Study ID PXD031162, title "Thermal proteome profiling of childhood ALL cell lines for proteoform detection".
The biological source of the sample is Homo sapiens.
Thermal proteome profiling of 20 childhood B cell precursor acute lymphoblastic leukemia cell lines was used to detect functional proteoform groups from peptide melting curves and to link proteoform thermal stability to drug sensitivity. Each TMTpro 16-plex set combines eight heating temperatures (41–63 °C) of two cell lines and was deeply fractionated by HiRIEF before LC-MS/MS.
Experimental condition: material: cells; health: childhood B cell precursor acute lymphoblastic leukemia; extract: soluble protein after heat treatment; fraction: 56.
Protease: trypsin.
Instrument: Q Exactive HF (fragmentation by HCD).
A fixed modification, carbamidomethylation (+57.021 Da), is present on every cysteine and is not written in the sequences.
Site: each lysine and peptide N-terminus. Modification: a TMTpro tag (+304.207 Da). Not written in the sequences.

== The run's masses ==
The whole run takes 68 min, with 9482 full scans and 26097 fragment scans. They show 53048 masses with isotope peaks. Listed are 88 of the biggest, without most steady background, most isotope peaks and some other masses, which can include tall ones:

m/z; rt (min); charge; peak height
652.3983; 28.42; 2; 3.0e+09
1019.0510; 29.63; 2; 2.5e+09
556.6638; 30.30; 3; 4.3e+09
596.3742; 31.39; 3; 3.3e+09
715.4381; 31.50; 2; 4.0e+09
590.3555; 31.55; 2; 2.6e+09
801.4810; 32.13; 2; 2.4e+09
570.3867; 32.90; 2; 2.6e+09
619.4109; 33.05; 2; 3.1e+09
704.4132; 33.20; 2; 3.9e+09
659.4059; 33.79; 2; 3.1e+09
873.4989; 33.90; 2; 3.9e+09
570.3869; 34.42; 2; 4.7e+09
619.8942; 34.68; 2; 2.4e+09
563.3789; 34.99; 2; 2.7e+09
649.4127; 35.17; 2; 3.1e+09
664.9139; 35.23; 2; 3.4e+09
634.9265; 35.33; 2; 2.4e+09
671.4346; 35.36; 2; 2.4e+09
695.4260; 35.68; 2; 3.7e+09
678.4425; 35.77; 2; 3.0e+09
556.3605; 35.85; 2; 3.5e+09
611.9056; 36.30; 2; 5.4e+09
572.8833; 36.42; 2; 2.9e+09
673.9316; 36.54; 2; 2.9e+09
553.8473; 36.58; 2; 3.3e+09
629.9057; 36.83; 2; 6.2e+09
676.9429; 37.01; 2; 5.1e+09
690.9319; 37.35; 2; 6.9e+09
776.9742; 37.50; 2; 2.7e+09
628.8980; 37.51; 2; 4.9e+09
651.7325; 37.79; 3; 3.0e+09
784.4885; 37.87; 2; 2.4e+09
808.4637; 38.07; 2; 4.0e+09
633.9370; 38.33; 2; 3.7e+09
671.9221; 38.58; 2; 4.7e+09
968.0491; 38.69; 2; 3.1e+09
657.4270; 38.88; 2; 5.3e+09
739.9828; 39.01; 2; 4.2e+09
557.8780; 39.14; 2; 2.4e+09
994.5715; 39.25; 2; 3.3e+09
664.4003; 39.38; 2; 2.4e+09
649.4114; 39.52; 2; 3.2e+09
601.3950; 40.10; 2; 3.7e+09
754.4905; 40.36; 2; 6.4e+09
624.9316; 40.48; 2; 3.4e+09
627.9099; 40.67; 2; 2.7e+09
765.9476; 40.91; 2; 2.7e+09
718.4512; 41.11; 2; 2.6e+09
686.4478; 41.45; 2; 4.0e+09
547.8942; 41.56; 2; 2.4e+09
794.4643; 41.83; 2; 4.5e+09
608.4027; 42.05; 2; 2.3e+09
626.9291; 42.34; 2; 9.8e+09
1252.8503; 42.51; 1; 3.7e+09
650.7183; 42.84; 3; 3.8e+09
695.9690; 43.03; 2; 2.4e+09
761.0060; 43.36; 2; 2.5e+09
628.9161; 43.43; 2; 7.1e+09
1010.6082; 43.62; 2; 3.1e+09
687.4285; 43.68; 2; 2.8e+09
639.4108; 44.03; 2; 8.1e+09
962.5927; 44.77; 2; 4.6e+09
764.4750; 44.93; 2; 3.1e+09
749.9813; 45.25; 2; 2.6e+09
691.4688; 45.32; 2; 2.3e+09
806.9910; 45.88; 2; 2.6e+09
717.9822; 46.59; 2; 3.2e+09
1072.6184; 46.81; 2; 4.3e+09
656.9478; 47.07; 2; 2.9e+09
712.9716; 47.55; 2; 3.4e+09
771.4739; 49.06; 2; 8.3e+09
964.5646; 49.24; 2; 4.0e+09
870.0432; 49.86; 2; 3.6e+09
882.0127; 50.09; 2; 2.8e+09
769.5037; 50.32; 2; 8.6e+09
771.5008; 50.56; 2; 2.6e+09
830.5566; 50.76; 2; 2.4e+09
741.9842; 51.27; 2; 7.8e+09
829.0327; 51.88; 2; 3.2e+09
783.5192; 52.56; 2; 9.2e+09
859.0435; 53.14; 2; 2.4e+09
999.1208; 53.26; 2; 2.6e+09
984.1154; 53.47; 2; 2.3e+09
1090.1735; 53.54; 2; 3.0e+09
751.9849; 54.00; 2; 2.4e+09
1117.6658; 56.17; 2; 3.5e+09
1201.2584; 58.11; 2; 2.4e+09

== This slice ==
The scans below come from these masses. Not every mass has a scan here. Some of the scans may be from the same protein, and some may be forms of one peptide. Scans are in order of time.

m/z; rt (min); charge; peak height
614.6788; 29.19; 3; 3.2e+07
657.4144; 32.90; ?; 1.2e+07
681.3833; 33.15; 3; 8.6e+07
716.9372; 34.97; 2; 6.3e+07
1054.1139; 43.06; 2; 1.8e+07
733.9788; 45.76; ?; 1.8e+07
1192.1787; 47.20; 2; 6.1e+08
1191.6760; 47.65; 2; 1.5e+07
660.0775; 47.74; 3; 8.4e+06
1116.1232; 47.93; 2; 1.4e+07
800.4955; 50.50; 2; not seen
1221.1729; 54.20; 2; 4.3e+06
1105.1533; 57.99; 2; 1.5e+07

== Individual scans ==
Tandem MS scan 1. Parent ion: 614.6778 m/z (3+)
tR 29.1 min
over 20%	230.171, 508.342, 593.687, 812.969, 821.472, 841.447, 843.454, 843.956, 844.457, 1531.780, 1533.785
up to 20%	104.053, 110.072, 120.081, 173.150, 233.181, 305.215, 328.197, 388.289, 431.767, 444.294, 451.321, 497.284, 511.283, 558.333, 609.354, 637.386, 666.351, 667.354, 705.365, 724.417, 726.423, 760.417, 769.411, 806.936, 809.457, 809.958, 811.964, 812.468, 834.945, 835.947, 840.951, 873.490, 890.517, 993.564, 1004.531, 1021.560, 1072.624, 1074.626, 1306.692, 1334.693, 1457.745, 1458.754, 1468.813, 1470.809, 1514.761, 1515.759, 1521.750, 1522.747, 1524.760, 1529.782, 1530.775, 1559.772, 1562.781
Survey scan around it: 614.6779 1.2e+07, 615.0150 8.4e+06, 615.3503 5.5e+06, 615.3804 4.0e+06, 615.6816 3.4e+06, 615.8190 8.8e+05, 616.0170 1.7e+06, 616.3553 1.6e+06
Labelled peaks:
451.32,y1 +K
508.34,y2 +G
637.39,y3 +E
724.42,y4 +S
821.47,y5 +P
890.52,b5
1021.56,b6 +M
511.28,b6^2
1334.69,b9 +PSE
558.33,b2-NH3
328.20,b3-NH3^2
726.42,b4-NH3
873.49,b5-NH3
1004.53,b6-NH3
993.56,a6
1306.69,a9
104.05,immonium M
120.08,immonium F
305.22,tag ion
Ranked matches: {"NRPAFMPSEGK": "99%"}
Protein: Alpha-actinin-4 (ACTN4, O43707) (or a close relative)

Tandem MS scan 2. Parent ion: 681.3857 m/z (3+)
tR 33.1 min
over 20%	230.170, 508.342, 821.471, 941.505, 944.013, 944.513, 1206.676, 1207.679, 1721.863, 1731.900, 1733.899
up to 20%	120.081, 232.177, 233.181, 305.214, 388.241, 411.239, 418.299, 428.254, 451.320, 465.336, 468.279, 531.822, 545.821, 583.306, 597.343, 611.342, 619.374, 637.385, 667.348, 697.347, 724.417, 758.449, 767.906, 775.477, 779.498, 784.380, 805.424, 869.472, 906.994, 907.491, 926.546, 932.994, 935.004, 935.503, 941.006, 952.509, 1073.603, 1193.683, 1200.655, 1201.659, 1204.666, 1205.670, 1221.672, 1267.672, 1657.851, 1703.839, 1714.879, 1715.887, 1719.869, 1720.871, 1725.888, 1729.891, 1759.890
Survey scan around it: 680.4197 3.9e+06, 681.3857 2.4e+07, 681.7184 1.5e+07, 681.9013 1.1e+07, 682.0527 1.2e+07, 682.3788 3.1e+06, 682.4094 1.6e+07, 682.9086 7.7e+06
Relative to scan 1, the neutral mass is about 200.12 Da heavier. Shared peaks include that scan's y1, y2, y3, y4 and y5. Moved by the same mass, divided by the ion's charge: that scan's b6 to 1221.67 (b8 here), b6^2 to 611.34 (b8^2 here).
Labelled peaks:
451.32,y1 +K
508.34,y2 +G
637.39,y3 +E
724.42,y4 +S
821.47,y5 +P
411.24,y5^2
952.51,y6 +M
1267.67,y9 +PAF
418.30,b1 +L
619.37,b3 +SN
775.48,b4 +R
388.24,b4^2
545.82,b7^2 +PAF
1221.67,b8 +M
611.34,b8^2
767.91,b11^2 +PSE
758.45,b4-NH3
428.25,b5-NH3^2
926.55,b6-NH3
1073.60,b7-NH3
1193.68,a8
120.08,immonium F
305.21,tag ion
Ranked matches: {"LSNRPAFMPSEGK": "70%", "ISNRPAFMPSEGK": "25%"}
I/L variants: identical fragment masses.
Protein: Alpha-actinin-4 (ACTN4, O43707) (or a close relative)

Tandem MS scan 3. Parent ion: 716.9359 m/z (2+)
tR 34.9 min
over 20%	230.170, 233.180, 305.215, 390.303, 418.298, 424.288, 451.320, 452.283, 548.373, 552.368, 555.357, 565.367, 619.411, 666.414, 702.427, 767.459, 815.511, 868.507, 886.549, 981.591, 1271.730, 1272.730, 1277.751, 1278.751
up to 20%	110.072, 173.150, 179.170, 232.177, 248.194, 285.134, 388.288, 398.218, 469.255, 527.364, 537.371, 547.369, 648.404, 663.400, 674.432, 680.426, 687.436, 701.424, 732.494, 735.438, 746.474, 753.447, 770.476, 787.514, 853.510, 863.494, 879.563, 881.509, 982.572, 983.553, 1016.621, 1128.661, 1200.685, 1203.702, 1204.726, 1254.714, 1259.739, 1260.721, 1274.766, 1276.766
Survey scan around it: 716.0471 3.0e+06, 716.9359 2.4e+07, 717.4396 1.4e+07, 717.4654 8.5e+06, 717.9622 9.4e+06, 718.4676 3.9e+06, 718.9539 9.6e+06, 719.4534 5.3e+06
Labelled peaks:
451.32,y1 +K
552.37,y2 +T
680.43,y3 +Q
767.46,y4 +S
868.51,y5 +T
981.59,y6 +L
452.28,b1 +F
565.37,b2 +L
666.41,b3 +T
753.45,b4 +S
881.51,b5 +Q
663.40,y3-NH3
648.40,b3-H2O
735.44,b4-H2O
863.49,b5-H2O
424.29,a1
537.37,a2
853.51,a5
305.22,tag ion
Ranked matches: {"FLTSQTK": "99%"}
Protein: Leucine-rich repeat-containing protein 47 (LRRC47, Q8N1G4)

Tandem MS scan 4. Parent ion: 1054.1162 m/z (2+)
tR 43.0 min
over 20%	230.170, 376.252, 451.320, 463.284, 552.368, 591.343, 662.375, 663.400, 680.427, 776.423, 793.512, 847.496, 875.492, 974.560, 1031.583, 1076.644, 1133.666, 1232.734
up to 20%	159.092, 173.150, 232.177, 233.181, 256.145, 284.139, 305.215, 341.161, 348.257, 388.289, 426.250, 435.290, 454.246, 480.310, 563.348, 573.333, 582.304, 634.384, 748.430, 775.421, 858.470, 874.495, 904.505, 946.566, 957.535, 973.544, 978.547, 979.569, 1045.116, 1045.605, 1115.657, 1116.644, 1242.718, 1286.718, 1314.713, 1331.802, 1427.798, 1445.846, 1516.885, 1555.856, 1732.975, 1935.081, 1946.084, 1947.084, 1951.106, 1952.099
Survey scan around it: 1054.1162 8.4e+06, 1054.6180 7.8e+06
Labelled peaks:
451.32,y1 +K
552.37,y2 +T
680.43,y3 +Q
793.51,y4 +I
1076.64,y6 +PW
1133.67,y7 +G
1232.73,y8 +V
1331.80,y9 +V
1445.85,y10 +N
1516.89,y11 +A
376.25,b1 +A
463.28,b2 +S
591.34,b3 +Q
662.38,b4 +A
776.42,b5 +N
875.49,b6 +V
974.56,b7 +V
1031.58,b8 +G
1314.71,b10 +PW
1427.80,b11 +I
1555.86,b12 +Q
663.40,y3-NH3
1115.66,y7-H2O
1116.64,y7-NH3
573.33,b3-H2O
858.47,b6-NH3
957.54,b7-NH3
348.26,a1
435.29,a2
563.35,a3
634.38,a4
748.43,a5
847.50,a6
946.57,a7
1286.72,a10
1045.12,precursor-H2O^2
1045.61,precursor-NH3^2
256.15,int PW-CO
284.14,int PW
341.16,int GPW
454.25,int GPWI
159.09,immonium W
305.22,tag ion
Ranked matches: {"ASQANVVGPWIQTK": "99%"}
Protein: Alpha-actinin-4 (ACTN4, O43707)

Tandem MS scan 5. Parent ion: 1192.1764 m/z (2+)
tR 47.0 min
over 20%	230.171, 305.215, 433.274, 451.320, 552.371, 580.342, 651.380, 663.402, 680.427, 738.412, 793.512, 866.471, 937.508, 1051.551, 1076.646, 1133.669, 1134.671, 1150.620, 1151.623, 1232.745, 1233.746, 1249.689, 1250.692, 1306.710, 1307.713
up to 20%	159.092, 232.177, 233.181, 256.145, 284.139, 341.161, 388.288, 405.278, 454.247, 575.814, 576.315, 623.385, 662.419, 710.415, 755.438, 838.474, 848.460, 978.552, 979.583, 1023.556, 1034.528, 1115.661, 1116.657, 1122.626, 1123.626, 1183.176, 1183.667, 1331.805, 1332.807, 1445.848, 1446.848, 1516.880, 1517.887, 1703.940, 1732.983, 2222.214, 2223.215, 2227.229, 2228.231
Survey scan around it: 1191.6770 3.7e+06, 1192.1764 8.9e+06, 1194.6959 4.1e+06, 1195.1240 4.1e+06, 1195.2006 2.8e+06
Labelled peaks:
451.32,y1 +K
552.37,y2 +T
680.43,y3 +Q
793.51,y4 +I
979.58,y5 +W
1076.65,y6 +P
1133.67,y7 +G
1232.75,y8 +V
1331.81,y9 +V
1445.85,y10 +N
1516.88,y11 +A
433.27,b1 +Q
580.34,b2 +F
651.38,b3 +A
738.41,b4 +S
866.47,b5 +Q
937.51,b6 +A
1051.55,b7 +N
1150.62,b8 +V
1249.69,b9 +V
1306.71,b10 +G
662.42,y3-H2O
663.40,y3-NH3
1115.66,y7-H2O
848.46,b5-H2O
1034.53,b7-NH3
405.28,a1
623.39,a3
710.42,a4
838.47,a5
1023.56,a7
1122.63,a8
256.15,int PW-CO
284.14,int PW
341.16,int GPW
454.25,int GPWI
159.09,immonium W
305.22,tag ion
1116.66,y7-H2O 13C
1123.63,a8 13C
1134.67,y7 13C
1151.62,b8 13C
1233.75,y8 13C
1250.69,b9 13C
1307.71,b10 13C
1332.81,y9 13C
1446.85,y10 13C
1517.89,y11 13C
Ranked matches: {"QFASQANVVGPWIQTK with an M+1 precursor": "90%"}
Protein: Alpha-actinin-4 (ACTN4, O43707)

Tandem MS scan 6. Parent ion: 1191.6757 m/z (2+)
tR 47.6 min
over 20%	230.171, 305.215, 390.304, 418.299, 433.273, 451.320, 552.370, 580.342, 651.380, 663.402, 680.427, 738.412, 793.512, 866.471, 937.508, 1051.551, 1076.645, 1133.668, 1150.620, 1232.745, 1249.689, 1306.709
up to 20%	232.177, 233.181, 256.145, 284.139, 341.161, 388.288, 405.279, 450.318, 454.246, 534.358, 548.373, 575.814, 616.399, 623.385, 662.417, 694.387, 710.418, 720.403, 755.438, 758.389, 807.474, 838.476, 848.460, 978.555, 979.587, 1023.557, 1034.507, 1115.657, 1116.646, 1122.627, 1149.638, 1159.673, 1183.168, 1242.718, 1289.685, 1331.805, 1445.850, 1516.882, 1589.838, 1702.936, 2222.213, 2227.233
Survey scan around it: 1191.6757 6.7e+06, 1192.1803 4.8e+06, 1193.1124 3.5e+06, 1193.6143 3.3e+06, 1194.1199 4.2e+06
Against scan 4, this peptide measures about 275.12 Da heavier. Shared peaks include that scan's y3, y4, y6, y7, y8, y9, y10 and y11. Shifted by that mass: scan 4's b1 to 651.38 (b3 here), b2 to 738.41 (b4 here), b3 to 866.47 (b5 here), b4 to 937.51 (b6 here), b5 to 1051.55 (b7 here).
Labelled peaks:
451.32,y1 +K
552.37,y2 +T
680.43,y3 +Q
793.51,y4 +I
979.59,y5 +W
1076.65,y6 +P
1133.67,y7 +G
1232.75,y8 +V
1331.81,y9 +V
1445.85,y10 +N
1516.88,y11 +A
433.27,b1 +Q
580.34,b2 +F
651.38,b3 +A
738.41,b4 +S
866.47,b5 +Q
937.51,b6 +A
1051.55,b7 +N
1150.62,b8 +V
1249.69,b9 +V
1306.71,b10 +G
1589.84,b12 +PW
1702.94,b13 +I
534.36,y2-H2O
662.42,y3-H2O
663.40,y3-NH3
1115.66,y7-H2O
1116.65,y7-NH3
720.40,b4-H2O
848.46,b5-H2O
1289.69,b10-NH3
405.28,a1
623.39,a3
710.42,a4
838.48,a5
1023.56,a7
1122.63,a8
1183.17,precursor-NH3^2
256.15,int PW-CO
284.14,int PW
341.16,int GPW
454.25,int GPWI
305.22,tag ion
Ranked matches: {"QFASQANVVGPWIQTK": "99%"}
Protein: Alpha-actinin-4 (ACTN4, O43707)

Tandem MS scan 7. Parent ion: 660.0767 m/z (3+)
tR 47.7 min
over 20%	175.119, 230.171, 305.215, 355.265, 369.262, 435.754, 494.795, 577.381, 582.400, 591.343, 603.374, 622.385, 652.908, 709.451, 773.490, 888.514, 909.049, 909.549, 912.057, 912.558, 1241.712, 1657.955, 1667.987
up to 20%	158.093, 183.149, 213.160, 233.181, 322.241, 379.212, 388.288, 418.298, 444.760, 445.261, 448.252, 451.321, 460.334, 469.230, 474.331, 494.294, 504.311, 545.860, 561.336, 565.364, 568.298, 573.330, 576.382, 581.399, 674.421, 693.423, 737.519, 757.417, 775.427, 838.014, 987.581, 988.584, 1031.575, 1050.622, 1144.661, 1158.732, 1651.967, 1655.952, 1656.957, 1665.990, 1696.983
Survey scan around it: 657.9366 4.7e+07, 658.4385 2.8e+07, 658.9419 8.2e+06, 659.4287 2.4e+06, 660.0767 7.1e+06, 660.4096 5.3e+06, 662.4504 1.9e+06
Labelled peaks:
175.12,y1 +R
448.25,y4 +SSV
561.34,y5 +L
674.42,y6 +L
773.49,y7 +V
888.51,y8 +D
444.76,y8^2
1031.58,y9 +E[Methyl]
1144.66,y10 +I
1241.71,y11 +P
737.52,b1 +K
369.26,b1^2
474.33,b3^2 +PI
545.86,b4^2 +E[Methyl]
603.37,b5^2 +D
652.91,b6^2 +V
709.45,b7^2 +L
158.09,y1-NH3
435.75,y8-H2O^2
469.23,int PIE[Methyl]D
568.30,int PIE[Methyl]DV
305.22,tag ion
Ranked matches: {"KPIE[Methyl]DVLLSSVR": "90%"}
Protein: Phosducin-like protein 3 (PDCL3, Q9H2J4)

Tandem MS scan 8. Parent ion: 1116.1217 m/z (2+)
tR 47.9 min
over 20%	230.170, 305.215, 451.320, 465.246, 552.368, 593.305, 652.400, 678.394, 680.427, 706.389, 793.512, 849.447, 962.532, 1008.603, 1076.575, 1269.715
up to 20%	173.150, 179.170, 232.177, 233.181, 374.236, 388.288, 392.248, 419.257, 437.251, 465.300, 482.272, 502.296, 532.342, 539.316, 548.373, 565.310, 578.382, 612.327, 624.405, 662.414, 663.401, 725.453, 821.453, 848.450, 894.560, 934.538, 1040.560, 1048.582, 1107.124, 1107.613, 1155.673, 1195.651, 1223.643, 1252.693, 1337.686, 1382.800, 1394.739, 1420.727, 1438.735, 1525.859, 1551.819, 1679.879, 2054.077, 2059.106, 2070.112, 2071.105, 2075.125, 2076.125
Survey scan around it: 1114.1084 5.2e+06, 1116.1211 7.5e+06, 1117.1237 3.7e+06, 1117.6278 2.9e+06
Labelled peaks:
451.32,y1 +K
552.37,y2 +T
680.43,y3 +Q
793.51,y4 +L
894.56,y5 +T
1008.60,y6 +N
1155.67,y7 +F
1269.72,y8 +N
1382.80,y9 +I
1525.86,y10 +E[Methyl]
465.25,b1 +C
593.31,b2 +Q
706.39,b3 +L
849.45,b4 +E[Methyl]
962.53,b5 +I
1076.58,b6 +N
1223.64,b7 +F
1337.69,b8 +N
1438.74,b9 +T
1551.82,b10 +L
1679.88,b11 +Q
662.41,y3-H2O
663.40,y3-NH3
1252.69,y8-NH3
1420.73,b9-H2O
437.25,a1
565.31,a2
678.39,a3
821.45,a4
934.54,a5
1048.58,a6
1195.65,a7
1107.12,precursor-H2O^2
1107.61,precursor-NH3^2
305.22,tag ion
Ranked matches: {"CQLE[Methyl]INFNTLQTK": "90%"}
Protein: Alpha-actinin-4 (ACTN4, O43707) (or a close relative)

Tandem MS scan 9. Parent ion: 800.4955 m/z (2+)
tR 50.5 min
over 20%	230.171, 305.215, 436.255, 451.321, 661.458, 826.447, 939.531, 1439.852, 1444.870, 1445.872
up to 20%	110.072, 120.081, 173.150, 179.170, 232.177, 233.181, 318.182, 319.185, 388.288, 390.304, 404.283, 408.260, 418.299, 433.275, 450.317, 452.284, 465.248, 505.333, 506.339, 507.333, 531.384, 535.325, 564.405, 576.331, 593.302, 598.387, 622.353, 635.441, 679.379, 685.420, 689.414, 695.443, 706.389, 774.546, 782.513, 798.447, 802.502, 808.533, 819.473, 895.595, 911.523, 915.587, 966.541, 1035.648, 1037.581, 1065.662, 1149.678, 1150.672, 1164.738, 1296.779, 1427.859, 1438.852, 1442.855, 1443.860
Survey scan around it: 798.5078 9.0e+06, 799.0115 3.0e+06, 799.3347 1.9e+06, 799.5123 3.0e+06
Labelled peaks:
451.32,y1 +K
564.41,y2 +L
661.46,y3 +P
774.55,y4 +I
1065.66,y7 +SGF
1164.74,y8 +V
436.26,b1 +M
535.33,b2 +V
622.35,b3 +S
679.38,b4 +G
826.45,b5 +F
939.53,b6 +I
1149.68,b8 +PL
408.26,a1
507.33,a2
798.45,a5
318.18,int GFI
120.08,immonium F
305.22,tag ion
1150.67,b8 13C
Ranked matches: {"MVSGFIPLK": "99%"}
Protein: Alpha-2-macroglobulin (A2M, Q7SIH1, Bos taurus) (or a close relative), a common contaminant

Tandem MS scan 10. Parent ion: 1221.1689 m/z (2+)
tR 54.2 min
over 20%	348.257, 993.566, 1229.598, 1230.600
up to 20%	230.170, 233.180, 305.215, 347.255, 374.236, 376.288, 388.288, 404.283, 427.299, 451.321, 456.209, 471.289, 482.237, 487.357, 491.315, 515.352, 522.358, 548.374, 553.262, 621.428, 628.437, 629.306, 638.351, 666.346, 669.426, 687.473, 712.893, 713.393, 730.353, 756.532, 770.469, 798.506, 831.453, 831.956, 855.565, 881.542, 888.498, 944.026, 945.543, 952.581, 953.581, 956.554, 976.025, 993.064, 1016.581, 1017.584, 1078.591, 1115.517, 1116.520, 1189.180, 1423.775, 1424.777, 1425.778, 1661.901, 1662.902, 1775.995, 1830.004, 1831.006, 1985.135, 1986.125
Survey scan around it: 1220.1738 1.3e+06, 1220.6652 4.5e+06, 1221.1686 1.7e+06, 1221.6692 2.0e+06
Labelled peaks:
451.32,y1 +K
522.36,y2 +A
669.43,y3 +F
770.47,y4 +T
956.55,y5 +W
1423.78,y9
404.28,b1 +V
491.32,b2 +S
798.51,b5 +PPL
945.54,b6 +M[Oxidation]
1016.58,b7 +A
881.54,b6-CH4SO
952.58,b7-CH4SO
376.29,a1
305.22,tag ion
953.58,b7-CH4SO 13C
1017.58,b7 13C
1424.78,y9 13C
1425.78,y9 13C2
Ranked matches: {"VSPPLM[Oxidation]APPCIWTFAK with an M+2 precursor": "90%"}
Protein: Protein TMED8 (TMED8, Q6PL24)

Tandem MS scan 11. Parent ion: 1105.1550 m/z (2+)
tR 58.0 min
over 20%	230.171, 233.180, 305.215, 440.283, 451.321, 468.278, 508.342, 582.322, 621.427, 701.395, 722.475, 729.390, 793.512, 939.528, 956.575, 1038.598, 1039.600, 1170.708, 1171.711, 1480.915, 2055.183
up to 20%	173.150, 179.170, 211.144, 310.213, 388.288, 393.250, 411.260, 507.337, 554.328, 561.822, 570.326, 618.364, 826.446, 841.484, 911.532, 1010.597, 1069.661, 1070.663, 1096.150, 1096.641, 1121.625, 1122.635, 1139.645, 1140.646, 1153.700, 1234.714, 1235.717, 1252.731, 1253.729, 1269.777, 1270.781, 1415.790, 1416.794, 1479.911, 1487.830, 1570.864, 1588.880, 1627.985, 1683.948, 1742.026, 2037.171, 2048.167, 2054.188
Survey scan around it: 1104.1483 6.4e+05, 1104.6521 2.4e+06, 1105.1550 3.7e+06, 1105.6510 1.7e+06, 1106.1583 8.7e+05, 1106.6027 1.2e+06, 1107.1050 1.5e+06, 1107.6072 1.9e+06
Labelled peaks:
451.32,y1 +K
508.34,y2 +G
621.43,y3 +L
722.48,y4 +T
793.51,y5 +A
956.58,y6 +Y
1069.66,y7 +L
1170.71,y8 +T
1269.78,y9 +V
1479.91,y11 +PL
468.28,b1 +Y
582.32,b2 +N
729.39,b3 +F
826.45,b4 +P
939.53,b5 +L
1038.60,b6 +V
1139.65,b7 +T
1252.73,b8 +L
1415.79,b9 +Y
1121.63,b7-H2O
1234.71,b8-H2O
1570.86,b11-NH3
1683.95,b12-NH3
440.28,a1
554.33,a2
701.40,a3
911.53,a5
1010.60,a6
211.14,int PL
310.21,int PLV
411.26,int PLVT
305.22,tag ion
1039.60,b6 13C
1070.66,y7 13C
1122.64,b7-H2O 13C
1140.65,b7 13C
1171.71,y8 13C
1235.72,b8-H2O 13C
1253.73,b8 13C
1270.78,y9 13C
1416.79,b9 13C
1480.92,y11 13C
Ranked matches: {"YNFPLVTLYATLGK with an M+1 precursor": "99%"}
Protein: Long-chain-fatty-acid--CoA ligase 4 (ACSL4, O60488)

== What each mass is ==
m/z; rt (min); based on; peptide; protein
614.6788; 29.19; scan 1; NRPAFMPSEGK; ACTN4 (or a close relative)
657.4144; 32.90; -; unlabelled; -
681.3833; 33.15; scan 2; LSNRPAFMPSEGK (I or L uncertain); ACTN4 (or a close relative)
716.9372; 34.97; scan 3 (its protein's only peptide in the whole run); FLTSQTK; LRRC47 (rests on one peptide)
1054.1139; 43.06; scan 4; ASQANVVGPWIQTK; ACTN4
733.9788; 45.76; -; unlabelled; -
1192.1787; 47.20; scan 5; QFASQANVVGPWIQTK with an M+1 precursor; ACTN4
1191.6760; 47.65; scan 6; QFASQANVVGPWIQTK; ACTN4
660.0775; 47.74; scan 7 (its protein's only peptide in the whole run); KPIE[Methyl]DVLLSSVR; PDCL3 (rests on one peptide)
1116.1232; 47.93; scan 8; CQLE[Methyl]INFNTLQTK; ACTN4 (or a close relative)
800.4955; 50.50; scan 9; MVSGFIPLK; A2M of Bos taurus (or a close relative), a contaminant
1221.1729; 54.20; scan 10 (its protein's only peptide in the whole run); VSPPLM[Oxidation]APPCIWTFAK with an M+2 precursor; TMED8 (rests on one peptide)
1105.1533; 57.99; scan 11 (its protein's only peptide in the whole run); YNFPLVTLYATLGK with an M+1 precursor; ACSL4 (rests on one peptide)

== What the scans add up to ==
- Scans 1, 2, 4, 5, 6 and 8: 5 peptides of Alpha-actinin-4 (ACTN4, O43707). These scans cover residues 351-363, 366-378 and 653-668 of its 911 residues. 3 of the peptides could also come from a close relative.